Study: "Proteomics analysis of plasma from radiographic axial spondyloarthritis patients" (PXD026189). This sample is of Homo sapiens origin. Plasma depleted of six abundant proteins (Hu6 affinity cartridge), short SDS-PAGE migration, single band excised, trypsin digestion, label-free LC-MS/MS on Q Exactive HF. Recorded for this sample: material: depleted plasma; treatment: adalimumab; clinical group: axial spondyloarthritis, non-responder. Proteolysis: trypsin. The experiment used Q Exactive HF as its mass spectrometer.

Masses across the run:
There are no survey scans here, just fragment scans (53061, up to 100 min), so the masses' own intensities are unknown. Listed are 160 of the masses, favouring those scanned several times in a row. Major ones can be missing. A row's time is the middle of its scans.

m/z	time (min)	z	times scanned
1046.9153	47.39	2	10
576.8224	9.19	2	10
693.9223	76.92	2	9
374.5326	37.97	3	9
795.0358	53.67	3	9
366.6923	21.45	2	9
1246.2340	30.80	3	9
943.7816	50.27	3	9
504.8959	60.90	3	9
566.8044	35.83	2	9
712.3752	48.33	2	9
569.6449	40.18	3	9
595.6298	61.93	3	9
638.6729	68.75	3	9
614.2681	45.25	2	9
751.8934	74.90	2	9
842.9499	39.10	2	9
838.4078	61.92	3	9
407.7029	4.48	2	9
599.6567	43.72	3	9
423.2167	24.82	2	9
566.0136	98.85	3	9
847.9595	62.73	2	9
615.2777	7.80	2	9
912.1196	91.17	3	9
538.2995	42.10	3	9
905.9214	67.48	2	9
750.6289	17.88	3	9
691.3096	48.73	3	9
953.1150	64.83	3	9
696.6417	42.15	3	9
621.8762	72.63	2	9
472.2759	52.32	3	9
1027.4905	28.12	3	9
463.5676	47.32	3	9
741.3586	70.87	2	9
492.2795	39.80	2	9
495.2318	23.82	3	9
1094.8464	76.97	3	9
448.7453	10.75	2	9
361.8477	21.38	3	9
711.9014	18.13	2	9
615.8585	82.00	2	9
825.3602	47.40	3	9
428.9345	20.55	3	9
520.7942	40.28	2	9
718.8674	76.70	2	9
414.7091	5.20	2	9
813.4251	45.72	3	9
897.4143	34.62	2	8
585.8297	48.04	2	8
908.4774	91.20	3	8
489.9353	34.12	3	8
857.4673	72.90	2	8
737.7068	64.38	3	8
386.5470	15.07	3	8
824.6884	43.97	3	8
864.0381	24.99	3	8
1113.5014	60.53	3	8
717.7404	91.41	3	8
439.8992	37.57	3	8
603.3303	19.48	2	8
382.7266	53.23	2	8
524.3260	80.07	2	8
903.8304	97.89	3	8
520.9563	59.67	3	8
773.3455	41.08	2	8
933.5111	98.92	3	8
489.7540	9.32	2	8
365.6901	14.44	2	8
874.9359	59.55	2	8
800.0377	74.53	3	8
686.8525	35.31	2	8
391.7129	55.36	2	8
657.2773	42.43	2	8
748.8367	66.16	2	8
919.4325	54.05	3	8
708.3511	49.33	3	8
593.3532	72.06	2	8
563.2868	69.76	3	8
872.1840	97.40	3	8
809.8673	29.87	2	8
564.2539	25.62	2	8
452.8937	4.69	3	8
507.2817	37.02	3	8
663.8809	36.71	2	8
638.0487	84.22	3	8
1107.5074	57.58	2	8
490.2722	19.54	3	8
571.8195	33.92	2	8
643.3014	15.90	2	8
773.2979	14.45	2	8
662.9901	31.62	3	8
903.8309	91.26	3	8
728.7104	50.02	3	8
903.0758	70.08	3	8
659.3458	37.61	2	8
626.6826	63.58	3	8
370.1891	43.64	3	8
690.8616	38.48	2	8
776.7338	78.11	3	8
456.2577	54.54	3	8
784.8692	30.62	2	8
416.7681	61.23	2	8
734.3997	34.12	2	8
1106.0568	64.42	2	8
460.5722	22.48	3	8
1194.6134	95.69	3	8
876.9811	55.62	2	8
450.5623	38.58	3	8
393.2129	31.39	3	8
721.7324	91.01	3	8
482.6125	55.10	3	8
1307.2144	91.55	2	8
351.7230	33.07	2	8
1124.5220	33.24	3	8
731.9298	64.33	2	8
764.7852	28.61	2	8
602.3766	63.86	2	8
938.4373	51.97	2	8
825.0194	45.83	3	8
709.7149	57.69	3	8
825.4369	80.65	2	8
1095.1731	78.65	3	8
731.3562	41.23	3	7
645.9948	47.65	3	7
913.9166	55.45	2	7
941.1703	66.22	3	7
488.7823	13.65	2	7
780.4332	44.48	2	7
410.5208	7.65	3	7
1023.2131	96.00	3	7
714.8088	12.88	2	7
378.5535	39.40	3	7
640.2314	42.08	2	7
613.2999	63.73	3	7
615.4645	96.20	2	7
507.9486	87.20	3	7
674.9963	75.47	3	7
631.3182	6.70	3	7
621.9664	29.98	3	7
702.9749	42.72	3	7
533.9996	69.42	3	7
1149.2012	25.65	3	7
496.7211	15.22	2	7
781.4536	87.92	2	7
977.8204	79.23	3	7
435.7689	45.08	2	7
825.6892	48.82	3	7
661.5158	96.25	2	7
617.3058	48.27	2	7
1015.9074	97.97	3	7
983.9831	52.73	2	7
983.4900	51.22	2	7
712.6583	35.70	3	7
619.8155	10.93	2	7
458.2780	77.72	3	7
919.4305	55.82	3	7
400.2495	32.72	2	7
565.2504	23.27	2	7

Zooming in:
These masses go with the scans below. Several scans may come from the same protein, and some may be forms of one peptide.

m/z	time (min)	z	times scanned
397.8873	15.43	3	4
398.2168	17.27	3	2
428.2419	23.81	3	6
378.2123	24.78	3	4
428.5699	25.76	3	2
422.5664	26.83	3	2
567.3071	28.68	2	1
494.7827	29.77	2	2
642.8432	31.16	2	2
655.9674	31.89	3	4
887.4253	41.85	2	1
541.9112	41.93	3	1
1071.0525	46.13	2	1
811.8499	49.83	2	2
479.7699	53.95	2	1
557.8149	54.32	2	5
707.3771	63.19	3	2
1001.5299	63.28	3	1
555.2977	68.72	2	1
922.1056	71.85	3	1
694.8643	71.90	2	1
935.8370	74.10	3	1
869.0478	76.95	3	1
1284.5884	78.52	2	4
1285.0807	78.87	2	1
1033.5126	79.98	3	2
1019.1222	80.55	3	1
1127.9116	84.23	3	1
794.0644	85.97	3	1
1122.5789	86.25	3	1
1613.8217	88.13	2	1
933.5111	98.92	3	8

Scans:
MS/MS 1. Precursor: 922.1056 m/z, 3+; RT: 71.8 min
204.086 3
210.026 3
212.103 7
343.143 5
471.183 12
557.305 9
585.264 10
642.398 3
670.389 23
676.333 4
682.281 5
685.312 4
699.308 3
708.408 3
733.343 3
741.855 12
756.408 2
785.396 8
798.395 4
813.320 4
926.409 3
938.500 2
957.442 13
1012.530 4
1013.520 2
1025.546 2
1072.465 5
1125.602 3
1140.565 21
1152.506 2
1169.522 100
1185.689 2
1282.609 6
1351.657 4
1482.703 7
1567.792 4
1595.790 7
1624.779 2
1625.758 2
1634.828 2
Interpretation: GRTLEIPGNSDPNMIPDGDFNSYVR
Estimated probability: 90%
From: Complement C4-B (C4B, P0C0L5) (or a close relative)
Interpreted peaks: y6 = 785.396, y8 = 957.442, y9 = 1072.465, y10 = 1169.522, y10++ = 585.264, y11 = 1282.609, b5 = 557.305, b6 = 670.389, b9 = 938.500, b10 = 1025.546, b11 = 1140.565, b13 = 1351.657, b13++ = 676.333, b14 = 1482.703, b14++ = 741.855, b15 = 1595.790, b15++ = 798.395, y10-NH3 = 1152.506, b14-NH3++ = 733.343, a6 = 642.398, a15 = 1567.792, internal-PN = 212.103, internal-PNM = 343.143, internal-PGNSD = 471.183

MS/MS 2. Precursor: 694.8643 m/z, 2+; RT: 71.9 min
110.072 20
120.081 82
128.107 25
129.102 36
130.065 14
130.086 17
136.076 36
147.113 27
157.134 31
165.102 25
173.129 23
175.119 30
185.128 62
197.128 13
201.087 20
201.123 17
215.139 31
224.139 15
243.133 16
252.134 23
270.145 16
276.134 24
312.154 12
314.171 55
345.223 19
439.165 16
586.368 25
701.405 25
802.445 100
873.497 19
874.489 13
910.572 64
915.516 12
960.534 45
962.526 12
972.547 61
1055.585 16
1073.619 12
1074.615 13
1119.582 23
Interpretation: (ac)-LNM(ox)GITDLQGLR
Estimated probability: 70%
Also possible: none of these (prob. 30%)
From: Complement C4-B (C4B, P0C0L5) (or a close relative), if the peptide is right
Interpreted peaks: y1 = 175.119, y3 = 345.223, y5 = 586.368, y7 = 802.445, y8 = 915.516, y9 = 972.547, y10 = 1119.582, b2 = 270.145, y10-CH4SO = 1055.585, b2-H2O = 252.134, a1 = 128.107

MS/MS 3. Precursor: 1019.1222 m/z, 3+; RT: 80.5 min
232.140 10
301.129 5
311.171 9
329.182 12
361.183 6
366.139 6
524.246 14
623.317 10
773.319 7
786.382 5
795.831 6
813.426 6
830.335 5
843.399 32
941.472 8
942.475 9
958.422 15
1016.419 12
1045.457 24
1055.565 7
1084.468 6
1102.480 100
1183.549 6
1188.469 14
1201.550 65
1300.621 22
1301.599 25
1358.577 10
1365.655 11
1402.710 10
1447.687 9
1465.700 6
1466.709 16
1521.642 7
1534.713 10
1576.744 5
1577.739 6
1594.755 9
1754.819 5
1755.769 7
Interpretation: YHQDTQGWGDIGYSFVVGSDGYVYEGR
Estimated probability: 99%
From: N-acetylmuramoyl-L-alanine amidase (PGLYRP2, Q96PD5)
Interpreted peaks: y2 = 232.140, y3 = 361.183, y4 = 524.246, y5 = 623.317, y6 = 786.382, y7 = 843.399, y8 = 958.422, y9 = 1045.457, y10 = 1102.480, y11 = 1201.550, y12 = 1300.621, y13 = 1447.687, y14 = 1534.713, y16 = 1754.819, b2 = 301.129, b6 = 773.319, b7 = 830.335, b8 = 1016.419, b10 = 1188.469, b12 = 1358.577, b13 = 1521.642, y10-H2O = 1084.468, y11-H2O = 1183.549, b14-H2O++ = 795.831

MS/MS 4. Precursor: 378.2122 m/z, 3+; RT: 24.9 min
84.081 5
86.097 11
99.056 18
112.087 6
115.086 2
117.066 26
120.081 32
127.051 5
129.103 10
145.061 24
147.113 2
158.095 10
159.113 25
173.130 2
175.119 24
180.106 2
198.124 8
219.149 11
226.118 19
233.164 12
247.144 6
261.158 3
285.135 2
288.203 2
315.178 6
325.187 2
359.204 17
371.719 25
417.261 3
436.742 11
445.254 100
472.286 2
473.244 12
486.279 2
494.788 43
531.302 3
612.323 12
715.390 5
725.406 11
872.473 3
Interpretation: GSVFLRNPSR
Estimated probability: 99%
From: Complement C4-B (C4B, P0C0L5) (or a close relative)
Interpreted peaks: y1 = 175.119, y3 = 359.204, y3++ = 180.106, y4 = 473.244, y5++ = 315.178, y6++ = 371.719, y7++ = 445.254, y8++ = 494.788, b2 = 145.061, y1-NH3 = 158.095, y5-NH3 = 612.323, y6-NH3 = 725.406, y7-NH3 = 872.473, y7-NH3++ = 436.742, b2-H2O = 127.051, b3-H2O = 226.118, a2 = 117.066, internal-VF-CO = 219.149, internal-FL-CO = 233.164, internal-VF = 247.144, internal-FL = 261.158, internal-FLR = 417.261, internal-FLRN = 531.302, L/I immonium = 86.097, R-NH3 immonium = 112.087, F immonium = 120.081

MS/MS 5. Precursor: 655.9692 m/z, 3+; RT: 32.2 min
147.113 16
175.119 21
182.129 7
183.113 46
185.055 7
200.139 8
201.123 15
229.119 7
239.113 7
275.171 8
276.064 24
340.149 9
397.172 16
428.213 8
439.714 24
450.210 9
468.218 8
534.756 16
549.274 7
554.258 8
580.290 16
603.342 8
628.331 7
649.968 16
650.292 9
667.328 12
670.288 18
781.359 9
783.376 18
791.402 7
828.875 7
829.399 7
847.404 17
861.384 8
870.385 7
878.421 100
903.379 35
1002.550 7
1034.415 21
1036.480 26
Interpretation: HTASAW(ox)LM(ox)SAPNSGPHNR
Estimated probability: 90%
From: N-acetylmuramoyl-L-alanine amidase (PGLYRP2, Q96PD5)
Interpreted peaks: y1 = 175.119, y5 = 580.290, y6 = 667.328, y7 = 781.359, y8 = 878.421, y8++ = 439.714, y10 = 1036.480, y15++ = 828.875, b2 = 239.113, b5 = 468.218, b6 = 670.288, b7 = 783.376, b12++ = 650.292, y8-NH3 = 861.384, b5-H2O = 450.210, p-H2O+++ = 649.968

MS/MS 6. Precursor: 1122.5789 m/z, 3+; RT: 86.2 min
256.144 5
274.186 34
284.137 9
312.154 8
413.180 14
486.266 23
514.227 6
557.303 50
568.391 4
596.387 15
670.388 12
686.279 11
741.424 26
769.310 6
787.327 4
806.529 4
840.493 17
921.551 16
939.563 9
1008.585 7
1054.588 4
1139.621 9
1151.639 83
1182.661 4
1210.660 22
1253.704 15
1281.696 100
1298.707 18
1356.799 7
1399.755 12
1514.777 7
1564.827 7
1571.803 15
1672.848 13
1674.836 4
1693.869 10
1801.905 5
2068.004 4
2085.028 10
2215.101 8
Interpretation: RVINLPLDSMAAPWETGDTFPDVVAIAPDVR
Estimated probability: 99%
From: N-acetylmuramoyl-L-alanine amidase (PGLYRP2, Q96PD5)
Interpreted peaks: y2 = 274.186, y4 = 486.266, y5 = 557.303, y6 = 670.388, y7 = 741.424, y8 = 840.493, y9 = 939.563, y10 = 1054.588, y11 = 1151.639, y12 = 1298.707, y13 = 1399.755, y14 = 1514.777, y15 = 1571.803, y16 = 1672.848, y17 = 1801.905, y19 = 2085.028, b5 = 596.387, b7 = 806.529, b8 = 921.551, b9 = 1008.585, b10 = 1139.621, b11 = 1210.660, b12 = 1281.696, b14 = 1564.827, b15 = 1693.869, b19 = 2068.004, a5 = 568.391, a11 = 1182.661, a12 = 1253.704, internal-PW-CO = 256.144, internal-PW = 284.137, internal-PDV = 312.154, internal-PWE = 413.180, internal-PWET = 514.227, internal-PWETGD = 686.279

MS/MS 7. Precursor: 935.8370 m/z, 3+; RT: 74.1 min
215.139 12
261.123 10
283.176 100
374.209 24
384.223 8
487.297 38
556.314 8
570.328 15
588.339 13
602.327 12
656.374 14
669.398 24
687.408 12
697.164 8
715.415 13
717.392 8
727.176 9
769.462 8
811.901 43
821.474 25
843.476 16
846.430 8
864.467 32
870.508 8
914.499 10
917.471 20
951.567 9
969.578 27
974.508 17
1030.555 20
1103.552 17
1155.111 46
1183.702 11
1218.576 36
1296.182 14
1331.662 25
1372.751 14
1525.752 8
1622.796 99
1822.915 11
Interpretation: ITPGKPYILTVPGHLDEMQLDIQAR
Estimated probability: 99%
From: Complement C4-B (C4B, P0C0L5) (or a close relative)
Interpreted peaks: y3 = 374.209, y4 = 487.297, y5 = 602.327, y6 = 715.415, y7 = 843.476, y8 = 974.508, y9 = 1103.552, y10 = 1218.576, y11 = 1331.662, y13 = 1525.752, y14 = 1622.796, y14++ = 811.901, y16 = 1822.915, y20++ = 1155.111, y23++ = 1296.182, b2 = 215.139, b8 = 870.508, b11 = 1183.702, b13++ = 669.398, internal-PY = 261.123, internal-PGK = 283.176, internal-TPGK = 384.223, internal-PYILT = 588.339, internal-PGKPYI = 656.374, internal-PYILTV = 687.408

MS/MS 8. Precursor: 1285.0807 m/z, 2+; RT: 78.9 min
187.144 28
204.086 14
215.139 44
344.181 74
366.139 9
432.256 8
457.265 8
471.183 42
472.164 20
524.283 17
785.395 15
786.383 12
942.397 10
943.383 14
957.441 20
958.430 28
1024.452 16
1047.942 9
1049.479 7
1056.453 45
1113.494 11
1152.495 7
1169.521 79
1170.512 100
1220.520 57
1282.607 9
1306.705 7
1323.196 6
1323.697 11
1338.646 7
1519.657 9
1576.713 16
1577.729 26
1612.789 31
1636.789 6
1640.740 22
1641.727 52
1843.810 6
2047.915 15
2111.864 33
Interpretation: TLEIPGN(deam)SDPNM(ox)IPDGDFNSYVR picked at isotope +1
Estimated probability: 40%
Also possible: TLEIPGNSDPNM(ox)IPDGDFN(deam)SYVR picked at isotope +1 (prob. 40%); TLEIPGN(deam)SDPN(deam)M(ox)IPDGDFNSYVR (prob. 10%)
From: Complement C4-B (C4B, P0C0L5) (or a close relative)
Interpreted peaks for the first candidate: y4 = 524.283, y6 = 785.395, y8 = 957.441, y10 = 1169.521, y11 = 1282.607, y14 = 1640.740, y19++ = 1056.453, b2 = 215.139, b3 = 344.181, b4 = 457.265, y10-NH3 = 1152.495, y19-CH4SO++ = 1024.452, y19-NH3++ = 1047.942, a2 = 187.144, internal-PGN(deam)SD = 472.164

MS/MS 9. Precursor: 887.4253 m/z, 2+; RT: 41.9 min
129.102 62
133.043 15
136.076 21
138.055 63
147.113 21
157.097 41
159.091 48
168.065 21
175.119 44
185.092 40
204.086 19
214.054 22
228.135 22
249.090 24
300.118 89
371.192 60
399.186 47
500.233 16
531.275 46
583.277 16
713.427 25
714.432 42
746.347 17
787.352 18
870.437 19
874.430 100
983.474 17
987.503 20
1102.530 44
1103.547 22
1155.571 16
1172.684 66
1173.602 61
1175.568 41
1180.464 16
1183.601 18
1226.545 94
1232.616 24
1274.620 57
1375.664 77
Interpretation: SPDVTTADIGANTPDATK
Estimated probability: 99%
From: N-acetylmuramoyl-L-alanine amidase (PGLYRP2, Q96PD5)
Interpreted peaks: y1 = 147.113, y5 = 531.275, y9 = 874.430, y10 = 987.503, y11 = 1102.530, y13 = 1274.620, y14 = 1375.664, b2 = 185.092, b3 = 300.118, b4 = 399.186, b5 = 500.233, b8 = 787.352, y1-H2O = 129.102, y12-H2O = 1155.571, b6-H2O = 583.277, b13-NH3 = 1226.545, a2 = 157.097, a4 = 371.192

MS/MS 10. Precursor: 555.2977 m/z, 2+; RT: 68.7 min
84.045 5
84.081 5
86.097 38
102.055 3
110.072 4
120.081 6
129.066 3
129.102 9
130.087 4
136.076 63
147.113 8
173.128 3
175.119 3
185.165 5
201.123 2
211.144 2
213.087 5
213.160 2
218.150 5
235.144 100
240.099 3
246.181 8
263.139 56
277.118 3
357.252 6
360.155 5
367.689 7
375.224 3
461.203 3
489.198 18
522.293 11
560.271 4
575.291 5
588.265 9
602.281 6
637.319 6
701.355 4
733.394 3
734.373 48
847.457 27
Interpretation: YVLPN(deam)FEVK
Estimated probability: 99%
From: Complement C4-B (C4B, P0C0L5) (or a close relative)
Interpreted peaks: y1 = 147.113, y2 = 246.181, y3 = 375.224, y4 = 522.293, y5 = 637.319, y6 = 734.373, y6++ = 367.689, y7 = 847.457, b2 = 263.139, y1-H2O = 129.102, y1-NH3 = 130.087, a2 = 235.144, internal-VL-CO = 185.165, internal-LP = 211.144, internal-PN(deam) = 213.087, internal-VL = 213.160, internal-FE = 277.118, internal-PN(deam)F = 360.155, internal-PN(deam)FE = 489.198, internal-PN(deam)FEV = 588.265, E-H2O immonium = 84.045, K-NH3 immonium = 84.081, L/I immonium = 86.097, E immonium = 102.055, F immonium = 120.081, Y immonium = 136.076

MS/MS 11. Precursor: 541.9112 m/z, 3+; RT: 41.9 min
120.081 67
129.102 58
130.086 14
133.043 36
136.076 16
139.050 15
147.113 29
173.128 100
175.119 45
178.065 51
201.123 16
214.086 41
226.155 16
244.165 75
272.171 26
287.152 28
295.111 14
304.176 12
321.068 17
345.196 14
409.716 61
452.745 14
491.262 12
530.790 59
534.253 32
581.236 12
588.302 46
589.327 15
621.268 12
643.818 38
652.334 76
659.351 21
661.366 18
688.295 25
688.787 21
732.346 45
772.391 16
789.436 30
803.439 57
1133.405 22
Interpretation: C(cam)C(cam)QDGVTRLPMMR
Estimated probability: 99%
From: Complement C4-B (C4B, P0C0L5) (or a close relative)
Interpreted peaks: y1 = 175.119, y4 = 534.253, y6 = 803.439, y7++ = 452.745, y9++ = 530.790, y10++ = 588.302, y11++ = 652.334, y12++ = 732.346, b2 = 321.068, y11-NH3++ = 643.818, a1 = 133.043

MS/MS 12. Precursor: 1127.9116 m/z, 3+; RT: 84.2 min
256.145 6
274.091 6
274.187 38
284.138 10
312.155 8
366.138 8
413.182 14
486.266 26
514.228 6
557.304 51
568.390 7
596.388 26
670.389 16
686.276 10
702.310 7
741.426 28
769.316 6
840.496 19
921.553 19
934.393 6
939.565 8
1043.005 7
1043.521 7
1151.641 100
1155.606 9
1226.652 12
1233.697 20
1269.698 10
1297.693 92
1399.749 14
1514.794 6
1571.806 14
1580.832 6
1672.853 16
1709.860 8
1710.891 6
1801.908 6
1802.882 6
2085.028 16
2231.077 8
Relative to scan 6, this peptide measures about 16.00 Da heavier. The peaks in common include that scan's y9, y11, y13, y14, y15, y16, y17 and y19. Shifted by that mass: that scan's b10 to 1155.606, b11 to 1226.652, b12 to 1297.693, b14 to 1580.832, b15 to 1709.860.
Interpretation: RVINLPLDSM(ox)AAPWETGDTFPDVVAIAPDVR
Estimated probability: 99%
From: N-acetylmuramoyl-L-alanine amidase (PGLYRP2, Q96PD5)
Interpreted peaks: y2 = 274.187, y4 = 486.266, y5 = 557.304, y6 = 670.389, y7 = 741.426, y8 = 840.496, y9 = 939.565, y11 = 1151.641, y13 = 1399.749, y14 = 1514.794, y15 = 1571.806, y16 = 1672.853, y17 = 1801.908, y19 = 2085.028, y19++ = 1043.005, b5 = 596.388, b8 = 921.553, b10 = 1155.606, b11 = 1226.652, b12 = 1297.693, b14 = 1580.832, b15 = 1709.860, b20 = 2231.077, b12-CH4SO = 1233.697, a5 = 568.390, a12 = 1269.698, internal-PW-CO = 256.145, internal-PW = 284.138, internal-PDV = 312.155, internal-PWE = 413.182, internal-PWET = 514.228, internal-PWETGD = 686.276

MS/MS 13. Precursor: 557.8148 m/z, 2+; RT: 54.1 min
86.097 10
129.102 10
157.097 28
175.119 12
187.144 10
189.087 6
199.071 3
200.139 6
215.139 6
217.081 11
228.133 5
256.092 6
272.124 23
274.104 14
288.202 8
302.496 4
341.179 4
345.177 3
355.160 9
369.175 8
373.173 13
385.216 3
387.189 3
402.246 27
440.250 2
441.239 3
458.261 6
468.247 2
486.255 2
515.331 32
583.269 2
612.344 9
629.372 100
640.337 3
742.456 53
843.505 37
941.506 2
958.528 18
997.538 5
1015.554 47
Interpretation: VGDTLNLNLR
Estimated probability: 99%
From: Complement C4-B (C4B, P0C0L5) (or a close relative)
Interpreted peaks: y1 = 175.119, y2 = 288.202, y3 = 402.246, y4 = 515.331, y5 = 629.372, y6 = 742.456, y7 = 843.505, y8 = 958.528, y9 = 1015.554, b2 = 157.097, b3 = 272.124, b4 = 373.173, b5 = 486.255, y3-NH3 = 385.216, y5-NH3 = 612.344, y8-NH3 = 941.506, y9-H2O = 997.538, b4-H2O = 355.160, b5-H2O = 468.247, b6-NH3 = 583.269, a2 = 129.102, a4 = 345.177, a5 = 458.261, internal-TL-CO = 187.144, internal-DT-CO = 189.087, internal-DT-H2O = 199.071, internal-LN-CO = 200.139, internal-TL = 215.139, internal-DT = 217.081, internal-LN = 228.133, internal-GDT-H2O = 256.092, internal-GDT = 274.104, internal-GDTL = 387.189, L/I immonium = 86.097

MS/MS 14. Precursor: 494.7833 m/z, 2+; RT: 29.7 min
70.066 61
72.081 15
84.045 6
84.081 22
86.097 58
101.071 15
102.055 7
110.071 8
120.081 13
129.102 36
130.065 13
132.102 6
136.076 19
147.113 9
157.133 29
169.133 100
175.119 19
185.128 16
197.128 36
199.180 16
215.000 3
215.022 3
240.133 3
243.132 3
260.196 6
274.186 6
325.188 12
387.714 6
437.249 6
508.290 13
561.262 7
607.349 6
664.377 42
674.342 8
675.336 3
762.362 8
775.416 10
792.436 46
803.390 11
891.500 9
Interpretation: PVQGVAYVR
Estimated probability: 99%
From: Complement C4-B (C4B, P0C0L5) (or a close relative)
Interpreted peaks: y1 = 175.119, y2 = 274.186, y3 = 437.249, y4 = 508.290, y5 = 607.349, y6 = 664.377, y7 = 792.436, y8 = 891.500, b2 = 197.128, b3 = 325.188, y7-NH3 = 775.416, a2 = 169.133, P immonium = 70.066, V immonium = 72.081, Q-NH3 immonium = 84.045, Q immonium = 101.071, Y immonium = 136.076

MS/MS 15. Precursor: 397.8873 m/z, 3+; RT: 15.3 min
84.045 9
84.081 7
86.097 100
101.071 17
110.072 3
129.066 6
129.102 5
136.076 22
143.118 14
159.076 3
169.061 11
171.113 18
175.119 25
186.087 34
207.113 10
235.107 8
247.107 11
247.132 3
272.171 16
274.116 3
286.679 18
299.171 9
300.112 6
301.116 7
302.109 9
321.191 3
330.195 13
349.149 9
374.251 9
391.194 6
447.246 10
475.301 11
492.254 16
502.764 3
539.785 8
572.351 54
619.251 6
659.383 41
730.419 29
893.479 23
Interpretation: LGQYASPTAKR
Estimated probability: 99%
From: Complement C4-B (C4B, P0C0L5) (or a close relative)
Interpreted peaks: y1 = 175.119, y3 = 374.251, y4 = 475.301, y5 = 572.351, y5++ = 286.679, y6 = 659.383, y6++ = 330.195, y7 = 730.419, y8 = 893.479, y8++ = 447.246, y10++ = 539.785, b2 = 171.113, b3 = 299.171, y6-H2O++ = 321.191, y9-NH3++ = 502.764, a2 = 143.118, internal-AS = 159.076, internal-GQ = 186.087, internal-YA-CO = 207.113, internal-YA = 235.107, internal-GQY = 349.149, Q-NH3 immonium = 84.045, K-NH3 immonium = 84.081, L/I immonium = 86.097, Q immonium = 101.071, Y immonium = 136.076

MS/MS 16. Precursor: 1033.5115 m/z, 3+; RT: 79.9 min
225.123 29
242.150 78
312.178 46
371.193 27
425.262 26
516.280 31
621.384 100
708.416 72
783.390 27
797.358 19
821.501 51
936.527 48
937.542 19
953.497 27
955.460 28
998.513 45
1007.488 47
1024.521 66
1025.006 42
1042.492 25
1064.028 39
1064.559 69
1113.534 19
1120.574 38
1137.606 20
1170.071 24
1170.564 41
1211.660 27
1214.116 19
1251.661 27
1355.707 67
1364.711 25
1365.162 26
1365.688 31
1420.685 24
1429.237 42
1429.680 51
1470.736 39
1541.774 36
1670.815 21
Interpretation: LQETSNWLLSQQQ(deam)ADGSFQDLSPVIHR
Estimated probability: 75%
Also possible: LQETSNWLLSQ(deam)QQADGSFQDLSPVIHR (prob. 10%); LQETSNWLLSQQ(deam)QADGSFQDLSPVIHR (prob. 10%)
Same sequence; the site is what is uncertain.
From: Complement C4-B (C4B, P0C0L5)
Interpreted peaks for the first candidate: y2 = 312.178, y3 = 425.262, y5 = 621.384, y6 = 708.416, y7 = 821.501, y8 = 936.527, y10 = 1211.660, y12 = 1355.707, y13 = 1470.736, y14 = 1541.774, y15 = 1670.815, y18++ = 1007.488, y19++ = 1064.028, y20++ = 1120.574, b2 = 242.150, b3 = 371.193, y25-NH3++ = 1420.685, b2-NH3 = 225.123, b8-NH3 = 955.460

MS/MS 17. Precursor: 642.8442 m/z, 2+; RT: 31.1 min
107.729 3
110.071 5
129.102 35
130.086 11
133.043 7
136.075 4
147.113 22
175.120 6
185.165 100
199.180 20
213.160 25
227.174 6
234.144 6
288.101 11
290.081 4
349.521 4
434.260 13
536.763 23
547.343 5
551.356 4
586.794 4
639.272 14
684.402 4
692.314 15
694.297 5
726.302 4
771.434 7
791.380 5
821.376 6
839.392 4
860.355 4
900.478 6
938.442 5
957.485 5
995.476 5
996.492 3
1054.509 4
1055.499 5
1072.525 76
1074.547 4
Interpretation: LVN(deam)GQ(deam)SHISLSK
Estimated probability: 99%
From: Complement C4-B (C4B, P0C0L5) (or a close relative)
Interpreted peaks: y1 = 147.113, y2 = 234.144, y4 = 434.260, y5 = 547.343, y6 = 684.402, y7 = 771.434, y8 = 900.478, y10 = 1072.525, y10++ = 536.763, b2 = 213.160, y1-H2O = 129.102, y1-NH3 = 130.086, y10-H2O = 1054.509, y10-NH3 = 1055.499, a2 = 185.165, H immonium = 110.071

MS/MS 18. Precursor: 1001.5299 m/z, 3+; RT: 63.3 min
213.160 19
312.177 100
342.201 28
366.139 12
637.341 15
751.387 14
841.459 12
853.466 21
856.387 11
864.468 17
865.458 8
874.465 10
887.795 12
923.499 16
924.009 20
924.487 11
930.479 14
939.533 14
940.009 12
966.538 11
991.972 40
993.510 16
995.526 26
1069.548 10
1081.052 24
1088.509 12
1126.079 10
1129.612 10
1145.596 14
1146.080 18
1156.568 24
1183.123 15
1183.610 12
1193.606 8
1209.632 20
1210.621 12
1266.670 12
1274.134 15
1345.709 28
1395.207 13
Interpretation: VLQ(deam)IEKEGAIHREELVYELNPLDHR picked at isotope +1
Estimated probability: 90%
From: Complement C4-B (C4B, P0C0L5) (or a close relative)
Interpreted peaks: y2 = 312.177, y5 = 637.341, y6 = 751.387, y7 = 864.468, y8 = 993.510, y9 = 1156.568, y18++ = 1081.052, y19++ = 1145.596, y20++ = 1209.632, y21++ = 1274.134, y23++ = 1395.207, y23+++ = 930.479, b2 = 213.160, b3 = 342.201, b7 = 841.459, b16++ = 923.499, b18++ = 1069.548, b20++ = 1183.123, b23++ = 1345.709, b15-NH3++ = 865.458, p-NH3+++ = 995.526

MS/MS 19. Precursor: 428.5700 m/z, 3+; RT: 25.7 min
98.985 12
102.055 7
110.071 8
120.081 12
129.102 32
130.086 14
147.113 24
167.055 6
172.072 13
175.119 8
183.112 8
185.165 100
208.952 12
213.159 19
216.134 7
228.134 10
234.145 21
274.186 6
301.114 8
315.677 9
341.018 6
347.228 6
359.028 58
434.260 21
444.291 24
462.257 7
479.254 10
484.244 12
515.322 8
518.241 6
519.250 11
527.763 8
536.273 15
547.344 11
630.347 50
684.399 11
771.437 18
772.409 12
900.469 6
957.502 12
Compared with scan 17, this peptide measures about 0.99 Da lighter. Recurring here: scan 17's b2, y1, y2, y4, y5, y6, y7 and y8. Shifted by that mass, divided by the ion's charge: scan 17's y10++ to 536.273.
Interpretation: LVNGQ(deam)SHISLSK
Estimated probability: 95%
From: Complement C4-B (C4B, P0C0L5) (or a close relative)
Interpreted peaks: y1 = 147.113, y2 = 234.145, y3 = 347.228, y4 = 434.260, y5 = 547.344, y6 = 684.399, y7 = 771.437, y8 = 900.469, y9 = 957.502, y9++ = 479.254, y10++ = 536.273, b2 = 213.159, y1-H2O = 129.102, y1-NH3 = 130.086, y2-H2O = 216.134, y10-NH3++ = 527.763, a2 = 185.165, internal-NG = 172.072, internal-NGQ(deam) = 301.114, H immonium = 110.071

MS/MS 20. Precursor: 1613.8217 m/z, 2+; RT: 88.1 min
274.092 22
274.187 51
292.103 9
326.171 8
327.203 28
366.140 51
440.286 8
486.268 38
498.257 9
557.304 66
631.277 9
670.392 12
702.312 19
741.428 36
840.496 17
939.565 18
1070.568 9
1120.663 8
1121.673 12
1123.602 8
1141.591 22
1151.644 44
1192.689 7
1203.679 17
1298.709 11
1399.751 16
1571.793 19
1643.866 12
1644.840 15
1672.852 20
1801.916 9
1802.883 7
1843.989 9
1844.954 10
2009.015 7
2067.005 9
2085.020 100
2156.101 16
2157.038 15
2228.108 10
Interpretation: VINLPLDSM(ox)AAPWETGDTFPDVVAIAPDVR picked at isotope +1
Estimated probability: 95%
From: N-acetylmuramoyl-L-alanine amidase (PGLYRP2, Q96PD5)
Interpreted peaks: y2 = 274.187, y4 = 486.268, y5 = 557.304, y6 = 670.392, y7 = 741.428, y8 = 840.496, y9 = 939.565, y11 = 1151.644, y12 = 1298.709, y13 = 1399.751, y15 = 1571.793, y16 = 1672.852, y17 = 1801.916, y19 = 2085.020, b3 = 327.203, b4 = 440.286, b10 = 1070.568, b11 = 1141.591, y19-H2O = 2067.005, internal-PLD = 326.171, internal-PLDSM(ox)A = 631.277

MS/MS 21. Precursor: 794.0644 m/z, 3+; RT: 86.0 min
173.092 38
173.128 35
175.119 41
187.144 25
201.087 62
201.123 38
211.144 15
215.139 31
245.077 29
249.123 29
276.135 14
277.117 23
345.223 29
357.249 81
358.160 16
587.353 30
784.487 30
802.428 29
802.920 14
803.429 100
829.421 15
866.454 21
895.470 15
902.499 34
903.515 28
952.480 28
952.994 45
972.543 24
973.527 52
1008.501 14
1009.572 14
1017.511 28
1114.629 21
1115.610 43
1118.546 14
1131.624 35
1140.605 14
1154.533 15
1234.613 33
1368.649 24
Interpretation: AEFQDALEKLNM(ox)GITDLQ(deam)GLR picked at isotope +1
Estimated probability: 50%
Also possible: AEFQ(deam)DALEKLNM(ox)GITDLQ(deam)GLR (prob. 10%); none of these (prob. 40%)
Either deamidation, or the instrument picked a heavier isotope.
From: Complement C4-B (C4B, P0C0L5) (or a close relative), if the peptide is right
Interpreted peaks for the first candidate: y1 = 175.119, y3 = 345.223, y5 = 587.353, y7 = 803.429, y9 = 973.527, y11 = 1234.613, y14++ = 802.920, y17++ = 952.480, b2 = 201.087, a2 = 173.092, internal-DLQ(deam) = 358.160

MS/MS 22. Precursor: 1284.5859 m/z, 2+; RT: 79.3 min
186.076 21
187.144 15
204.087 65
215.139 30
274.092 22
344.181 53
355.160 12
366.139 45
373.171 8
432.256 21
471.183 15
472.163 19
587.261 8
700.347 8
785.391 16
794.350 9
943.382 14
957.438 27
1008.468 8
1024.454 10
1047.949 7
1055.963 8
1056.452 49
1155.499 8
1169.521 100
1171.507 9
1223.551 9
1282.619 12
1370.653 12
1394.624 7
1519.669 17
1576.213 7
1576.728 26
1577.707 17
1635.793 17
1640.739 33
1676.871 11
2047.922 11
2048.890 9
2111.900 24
Against scan 1, the neutral mass is about 196.14 Da lighter. Shared peaks include scan 1's y6, y8 and y10.
Interpretation: TLEIPGN(deam)SDPNM(ox)IPDGDFNSYVR
Estimated probability: 80%
Also possible: none of these (prob. 20%)
From: Complement C4-B (C4B, P0C0L5) (or a close relative), if the peptide is right
Interpreted peaks: y6 = 785.391, y8 = 957.438, y10 = 1169.521, y14 = 1640.739, y19 = 2111.900, y19++ = 1056.452, b2 = 215.139, b3 = 344.181, y19-CH4SO++ = 1024.454, y19-NH3++ = 1047.949, a2 = 187.144

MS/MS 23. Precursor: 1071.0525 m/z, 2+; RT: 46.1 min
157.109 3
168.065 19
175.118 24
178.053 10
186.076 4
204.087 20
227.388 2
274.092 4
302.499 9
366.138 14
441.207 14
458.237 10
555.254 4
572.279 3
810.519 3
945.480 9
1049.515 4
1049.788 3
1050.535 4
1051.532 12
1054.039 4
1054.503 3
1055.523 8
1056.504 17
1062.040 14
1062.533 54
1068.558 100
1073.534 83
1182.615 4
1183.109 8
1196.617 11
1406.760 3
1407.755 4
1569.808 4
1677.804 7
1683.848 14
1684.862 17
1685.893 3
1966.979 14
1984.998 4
Interpretation: RGHLFLQTDQPIYNPGQ(deam)R
Estimated probability: 90%
From: Complement C4-B (C4B, P0C0L5) (or a close relative)
Interpreted peaks: y1 = 175.118, y4 = 458.237, y5 = 572.279, y8 = 945.480, y9 = 1073.534, y14 = 1677.804, y17 = 1984.998, b9 = 1068.558, b10 = 1196.617, b12 = 1406.760, b13 = 1569.808, b14 = 1683.848, b17 = 1966.979, y1-H2O = 157.109, y4-NH3 = 441.207, y5-NH3 = 555.254, y9-NH3 = 1056.504, b9-H2O = 1050.535, b9-NH3 = 1051.532, p-H2O++ = 1062.040, p-NH3++ = 1062.533, b12 iso1 = 1407.755, b14 iso1 = 1684.862

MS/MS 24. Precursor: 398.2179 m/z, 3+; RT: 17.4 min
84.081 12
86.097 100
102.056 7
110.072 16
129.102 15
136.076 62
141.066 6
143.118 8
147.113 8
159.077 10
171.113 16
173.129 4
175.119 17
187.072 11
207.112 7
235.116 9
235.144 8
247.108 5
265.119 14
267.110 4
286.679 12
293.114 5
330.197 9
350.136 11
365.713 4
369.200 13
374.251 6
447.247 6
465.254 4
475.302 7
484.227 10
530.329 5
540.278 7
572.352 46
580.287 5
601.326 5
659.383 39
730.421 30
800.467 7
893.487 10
Against scan 15, the neutral mass is about 0.99 Da heavier. Shared peaks include scan 15's y4, y5, y5++, y6, y6++, y7, y8 and y8++. Moved by the same mass, divided by the ion's charge: that scan's y10++ to 540.278.
Interpretation: LGQ(deam)YASPTAKR
Estimated probability: 90%
Also possible: LGQYASPTAKR picked at isotope +1 (prob. 10%)
Either deamidation, or the instrument picked a heavier isotope.
From: Complement C4-B (C4B, P0C0L5) (or a close relative)
Interpreted peaks for the first candidate: y1 = 175.119, y3 = 374.251, y4 = 475.302, y5 = 572.352, y5++ = 286.679, y6 = 659.383, y6++ = 330.197, y7 = 730.421, y7++ = 365.713, y8 = 893.487, y8++ = 447.247, y10++ = 540.278, b2 = 171.113, a2 = 143.118, internal-AS-H2O = 141.066, internal-AS = 159.077, internal-GQ(deam) = 187.072, internal-Q(deam)Y-CO = 265.119, internal-Q(deam)Y = 293.114, internal-GQ(deam)Y = 350.136, K-NH3 immonium = 84.081, L/I immonium = 86.097, Y immonium = 136.076

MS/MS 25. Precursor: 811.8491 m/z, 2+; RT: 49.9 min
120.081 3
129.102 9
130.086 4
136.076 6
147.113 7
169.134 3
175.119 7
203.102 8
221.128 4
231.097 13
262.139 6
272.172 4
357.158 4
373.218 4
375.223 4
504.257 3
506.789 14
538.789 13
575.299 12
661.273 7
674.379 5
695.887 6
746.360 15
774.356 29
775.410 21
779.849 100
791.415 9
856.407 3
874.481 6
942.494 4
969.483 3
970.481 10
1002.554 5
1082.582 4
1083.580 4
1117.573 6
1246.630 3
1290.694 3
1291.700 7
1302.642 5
Interpretation: C(cam)C(cam)Q(-nh3)DGVTRLPM(ox)MR
Estimated probability: 20%
Also possible: C(cam)C(cam)Q(-nh3)DGVTRLPMM(ox)R (prob. 15%); none of these (prob. 65%)
Same sequence; the site is what is uncertain.
From: Complement C4-B (C4B, P0C0L5) (or a close relative), if the peptide is right
Interpreted peaks for the first candidate: y1 = 175.119, y9++ = 538.789, y11 = 1302.642, y9-CH4SO++ = 506.789, p-CH4SO++ = 779.849

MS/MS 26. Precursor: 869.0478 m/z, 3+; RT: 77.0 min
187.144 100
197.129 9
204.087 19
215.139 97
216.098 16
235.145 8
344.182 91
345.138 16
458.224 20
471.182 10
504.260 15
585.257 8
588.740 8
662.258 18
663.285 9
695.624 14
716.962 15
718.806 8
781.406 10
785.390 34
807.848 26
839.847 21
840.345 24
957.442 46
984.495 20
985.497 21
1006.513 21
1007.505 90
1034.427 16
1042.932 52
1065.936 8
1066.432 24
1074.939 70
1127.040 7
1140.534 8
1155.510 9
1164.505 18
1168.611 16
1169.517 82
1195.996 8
Interpretation: TLEIPGNSDPNM(ox)IPDGDFNSYVR + a potassium ion in place of a proton (+37.956 Da) (site open)
Estimated probability: 30%
Also possible: TLEIP(ox)GNSDPNMIPDGDFNSYVR with a potassium ion in place of a proton (+37.956 Da); the site is not settled (prob. 5%); none of these (prob. 65%)
Same sequence; the site is what is uncertain.
From: Complement C4-B (C4B, P0C0L5) (or a close relative), if the peptide is right
Interpreted peaks for the first candidate: y6 = 785.390, y8 = 957.442, y10 = 1169.517, y10++ = 585.257, y19++ = 1074.939, y21++ = 1195.996, b2 = 215.139, b3 = 344.182, y19-CH4SO++ = 1042.932, y19-H2O++ = 1065.936, y19-NH3++ = 1066.432, b2-H2O = 197.129, a2 = 187.144

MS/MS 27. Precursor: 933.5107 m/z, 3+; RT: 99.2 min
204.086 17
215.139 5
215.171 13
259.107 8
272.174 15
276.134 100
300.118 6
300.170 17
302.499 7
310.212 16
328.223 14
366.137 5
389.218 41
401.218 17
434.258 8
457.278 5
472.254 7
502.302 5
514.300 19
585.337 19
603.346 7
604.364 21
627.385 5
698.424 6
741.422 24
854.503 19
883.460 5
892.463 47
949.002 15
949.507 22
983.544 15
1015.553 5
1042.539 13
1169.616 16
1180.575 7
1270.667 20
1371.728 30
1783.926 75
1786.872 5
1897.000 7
Interpretation: FQILTLWLPDSLTTWEIHGLSLSK
Estimated probability: 99%
From: Complement C4-B (C4B, P0C0L5) (or a close relative)
Interpreted peaks: y4 = 434.258, y6 = 604.364, y7 = 741.422, y8 = 854.503, y9 = 983.544, y10 = 1169.616, y11 = 1270.667, y12 = 1371.728, y16 = 1783.926, y16++ = 892.463, y17 = 1897.000, y17++ = 949.002, b2 = 276.134, b3 = 389.218, b4 = 502.302, b5 = 603.346, y16-H2O++ = 883.460, b2-NH3 = 259.107, b5-H2O = 585.337, b6-H2O = 698.424, internal-LT = 215.139, internal-LW-CO = 272.174, internal-PDS = 300.118, internal-LW = 300.170, internal-ILT-H2O = 310.212, internal-ILT = 328.223, internal-TLW = 401.218, internal-LTLW = 514.300, y17++ iso1 = 949.507

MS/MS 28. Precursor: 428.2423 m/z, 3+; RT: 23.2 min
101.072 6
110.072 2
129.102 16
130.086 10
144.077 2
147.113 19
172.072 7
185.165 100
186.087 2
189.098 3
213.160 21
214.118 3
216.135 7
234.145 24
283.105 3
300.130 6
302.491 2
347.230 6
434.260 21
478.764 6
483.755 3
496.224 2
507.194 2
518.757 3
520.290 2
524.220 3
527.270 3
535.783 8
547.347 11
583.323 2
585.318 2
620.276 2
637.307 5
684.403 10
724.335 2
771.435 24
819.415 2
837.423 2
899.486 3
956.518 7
Compared with scan 19, this peptide measures about 0.98 Da lighter. Shared peaks include that scan's b2, y1, y2, y3, y4, y5, y6 and y7. Shifted by that mass, divided by the ion's charge: that scan's y8 to 899.486, y9 to 956.518, y9++ to 478.764, y10++ to 535.783.
Interpretation: LVNGQSHISLSK
Estimated probability: 99%
From: Complement C4-B (C4B, P0C0L5) (or a close relative)
Interpreted peaks: y1 = 147.113, y2 = 234.145, y3 = 347.230, y4 = 434.260, y5 = 547.347, y6 = 684.403, y7 = 771.435, y8 = 899.486, y9 = 956.518, y9++ = 478.764, y10++ = 535.783, y11++ = 585.318, b2 = 213.160, y1-H2O = 129.102, y1-NH3 = 130.086, y2-H2O = 216.135, y10-NH3++ = 527.270, a2 = 185.165, internal-NG-CO = 144.077, internal-NG = 172.072, internal-GQ = 186.087, internal-VN = 214.118, internal-NGQ = 300.130, Q immonium = 101.072, H immonium = 110.072

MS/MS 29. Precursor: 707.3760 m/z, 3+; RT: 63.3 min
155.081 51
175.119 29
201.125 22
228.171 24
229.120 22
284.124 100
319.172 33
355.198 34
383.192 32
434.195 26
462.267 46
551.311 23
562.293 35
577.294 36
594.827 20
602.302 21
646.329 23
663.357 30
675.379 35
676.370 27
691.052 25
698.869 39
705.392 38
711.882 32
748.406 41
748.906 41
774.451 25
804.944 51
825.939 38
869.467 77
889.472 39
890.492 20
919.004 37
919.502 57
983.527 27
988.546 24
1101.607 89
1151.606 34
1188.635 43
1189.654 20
Interpretation: GPEVQ(deam)LVAHSPWLKDSLSR
Estimated probability: 99%
From: Complement C4-B (C4B, P0C0L5) (or a close relative)
Interpreted peaks: y1 = 175.119, y4 = 462.267, y5 = 577.294, y6 = 705.392, y9 = 1101.607, y9++ = 551.311, y10 = 1188.635, y10++ = 594.827, y11++ = 663.357, y12++ = 698.869, y13++ = 748.406, y14++ = 804.944, y15++ = 869.467, y16++ = 919.004, y17++ = 983.527, b2 = 155.081, b3 = 284.124, b4 = 383.192, a4 = 355.198, internal-SL = 201.125, internal-EV = 229.120, y13++ iso1 = 748.906, y16++ iso1 = 919.502

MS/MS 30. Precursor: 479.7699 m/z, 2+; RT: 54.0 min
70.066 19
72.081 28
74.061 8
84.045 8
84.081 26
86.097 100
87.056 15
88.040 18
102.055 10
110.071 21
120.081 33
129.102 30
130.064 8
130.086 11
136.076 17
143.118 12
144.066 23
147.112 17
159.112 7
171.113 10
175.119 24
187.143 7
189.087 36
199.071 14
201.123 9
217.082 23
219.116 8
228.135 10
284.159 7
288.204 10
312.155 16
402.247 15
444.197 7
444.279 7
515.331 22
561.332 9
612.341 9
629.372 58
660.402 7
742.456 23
Relative to scan 13, the neutral mass is about 156.09 Da lighter. Shared peaks include scan 13's y1, y2, y3, y4, y5 and y6. Moved by the same mass: scan 13's b4 to 217.082 (b2 here).
Interpretation: DTLNLNLR
Estimated probability: 99%
From: Complement C4-B (C4B, P0C0L5) (or a close relative)
Interpreted peaks: y1 = 175.119, y2 = 288.204, y3 = 402.247, y4 = 515.331, y5 = 629.372, y6 = 742.456, b2 = 217.082, y5-NH3 = 612.341, b2-H2O = 199.071, b3-H2O = 312.155, a1 = 88.040, a2 = 189.087, internal-LN = 228.135, T immonium = 74.061, L/I immonium = 86.097, N immonium = 87.056

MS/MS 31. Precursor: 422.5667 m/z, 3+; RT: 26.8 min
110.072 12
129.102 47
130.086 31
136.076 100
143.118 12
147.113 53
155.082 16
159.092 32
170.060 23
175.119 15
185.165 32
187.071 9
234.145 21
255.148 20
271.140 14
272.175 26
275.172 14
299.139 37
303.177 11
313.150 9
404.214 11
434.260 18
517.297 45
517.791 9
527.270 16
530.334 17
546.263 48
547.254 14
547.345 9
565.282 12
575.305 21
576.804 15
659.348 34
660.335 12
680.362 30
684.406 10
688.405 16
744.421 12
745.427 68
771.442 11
Interpretation: LVN(-nh3)GQSHISLSK
Estimated probability: 45%
Also possible: LVNGQ(-nh3)SHISLSK (prob. 30%); none of these (prob. 25%)
Same sequence; the site is what is uncertain.
From: Complement C4-B (C4B, P0C0L5) (or a close relative), if the peptide is right
Interpreted peaks for the first candidate: y1 = 147.113, y2 = 234.145, y4 = 434.260, y5 = 547.345, y6 = 684.406, y7 = 771.442, y10++ = 527.270, y11++ = 576.804, y1-H2O = 129.102, y1-NH3 = 130.086, a2 = 185.165, H immonium = 110.072

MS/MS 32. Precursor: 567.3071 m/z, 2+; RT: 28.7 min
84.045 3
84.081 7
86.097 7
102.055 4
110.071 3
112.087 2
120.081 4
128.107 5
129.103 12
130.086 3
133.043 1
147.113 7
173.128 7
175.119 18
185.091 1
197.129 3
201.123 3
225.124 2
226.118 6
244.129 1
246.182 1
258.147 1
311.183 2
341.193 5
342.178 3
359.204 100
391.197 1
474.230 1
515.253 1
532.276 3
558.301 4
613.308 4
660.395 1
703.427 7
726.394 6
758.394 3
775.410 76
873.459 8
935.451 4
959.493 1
Relative to scan 4, this peptide measures about 0.98 Da heavier. Shared peaks include scan 4's y1 and y3. Moved by the same mass: that scan's y4 to 474.230.
Interpretation: GSVFLRN(deam)PSR
Estimated probability: 99%
From: Complement C4-B (C4B, P0C0L5) (or a close relative)
Interpreted peaks: y1 = 175.119, y3 = 359.204, y4 = 474.230, b3 = 244.129, b4 = 391.197, b7 = 775.410, b9 = 959.493, y3-H2O = 341.193, y3-NH3 = 342.178, y5-NH3 = 613.308, y6-NH3 = 726.394, y7-NH3 = 873.459, b3-H2O = 226.118, p-H2O++ = 558.301, internal-PS = 185.091, L/I immonium = 86.097, R-NH3 immonium = 112.087, F immonium = 120.081

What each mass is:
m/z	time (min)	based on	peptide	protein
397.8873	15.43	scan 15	LGQYASPTAKR	C4B (or a close relative)
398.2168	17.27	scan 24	LGQ(deam)YASPTAKR	C4B (or a close relative)
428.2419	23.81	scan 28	LVNGQSHISLSK	C4B (or a close relative)
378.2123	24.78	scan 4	GSVFLRNPSR	C4B (or a close relative)
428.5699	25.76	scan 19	LVNGQ(deam)SHISLSK	C4B (or a close relative)
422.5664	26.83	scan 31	LVN(-nh3)GQSHISLSK (only a guess)	C4B (or a close relative), if the peptide is right
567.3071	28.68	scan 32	GSVFLRN(deam)PSR	C4B (or a close relative)
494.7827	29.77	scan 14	PVQGVAYVR	C4B (or a close relative)
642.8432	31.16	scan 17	LVN(deam)GQ(deam)SHISLSK	C4B (or a close relative)
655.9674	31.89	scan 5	HTASAW(ox)LM(ox)SAPNSGPHNR	PGLYRP2
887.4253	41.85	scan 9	SPDVTTADIGANTPDATK	PGLYRP2
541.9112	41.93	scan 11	C(cam)C(cam)QDGVTRLPMMR	C4B (or a close relative)
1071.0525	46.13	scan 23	RGHLFLQTDQPIYNPGQ(deam)R	C4B (or a close relative)
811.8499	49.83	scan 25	C(cam)C(cam)Q(-nh3)DGVTRLPM(ox)MR (only a guess)	C4B (or a close relative), if the peptide is right
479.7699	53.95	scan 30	DTLNLNLR	C4B (or a close relative)
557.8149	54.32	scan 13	VGDTLNLNLR	C4B (or a close relative)
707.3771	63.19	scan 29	GPEVQ(deam)LVAHSPWLKDSLSR	C4B (or a close relative)
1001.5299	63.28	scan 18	VLQ(deam)IEKEGAIHREELVYELNPLDHR picked at isotope +1	C4B (or a close relative)
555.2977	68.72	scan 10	YVLPN(deam)FEVK	C4B (or a close relative)
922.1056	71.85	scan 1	GRTLEIPGNSDPNMIPDGDFNSYVR	C4B (or a close relative)
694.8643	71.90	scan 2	(ac)-LNM(ox)GITDLQGLR (uncertain)	C4B (or a close relative), if the peptide is right
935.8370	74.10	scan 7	ITPGKPYILTVPGHLDEMQLDIQAR	C4B (or a close relative)
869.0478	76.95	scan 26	TLEIPGNSDPNM(ox)IPDGDFNSYVR + a potassium ion in place of a proton (+37.956 Da) (site open) (only a guess)	C4B (or a close relative), if the peptide is right
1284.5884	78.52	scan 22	TLEIPGN(deam)SDPNM(ox)IPDGDFNSYVR (uncertain)	C4B (or a close relative), if the peptide is right
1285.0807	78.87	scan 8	TLEIPGN(deam)SDPNM(ox)IPDGDFNSYVR picked at isotope +1 (modification uncertain)	C4B (or a close relative)
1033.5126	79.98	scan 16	LQETSNWLLSQQQ(deam)ADGSFQDLSPVIHR (site uncertain)	C4B
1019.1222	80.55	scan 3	YHQDTQGWGDIGYSFVVGSDGYVYEGR	PGLYRP2
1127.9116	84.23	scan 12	RVINLPLDSM(ox)AAPWETGDTFPDVVAIAPDVR	PGLYRP2
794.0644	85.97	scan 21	AEFQDALEKLNM(ox)GITDLQ(deam)GLR picked at isotope +1 (uncertain)	C4B (or a close relative), if the peptide is right
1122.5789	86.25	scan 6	RVINLPLDSMAAPWETGDTFPDVVAIAPDVR	PGLYRP2
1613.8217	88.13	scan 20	VINLPLDSM(ox)AAPWETGDTFPDVVAIAPDVR picked at isotope +1	PGLYRP2
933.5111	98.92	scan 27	FQILTLWLPDSLTTWEIHGLSLSK	C4B (or a close relative)

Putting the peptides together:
- Scans 1, 4, 7, 8, 10, 11, 13, 14, 15, 16, 17, 18, 19, 23, 24, 27, 28, 29, 30 and 32: 16 peptides of Complement C4-B (C4B, P0C0L5). These scans cover residues 54-63, 105-123, 138-155, 236-269, 275-283, 305-316, 485-494, 691-714, 792-815, 930-979 and 1100-1126 of its 1744 residues. 15 of the peptides could also come from a close relative. Scans 2, 21, 22, 25, 26 and 31 may belong here too.
- Scans 3, 5, 6, 9, 12 and 20: 5 peptides of N-acetylmuramoyl-L-alanine amidase (PGLYRP2, Q96PD5). These scans cover residues 48-65, 136-166, 177-194 and 435-461 of its 576 residues.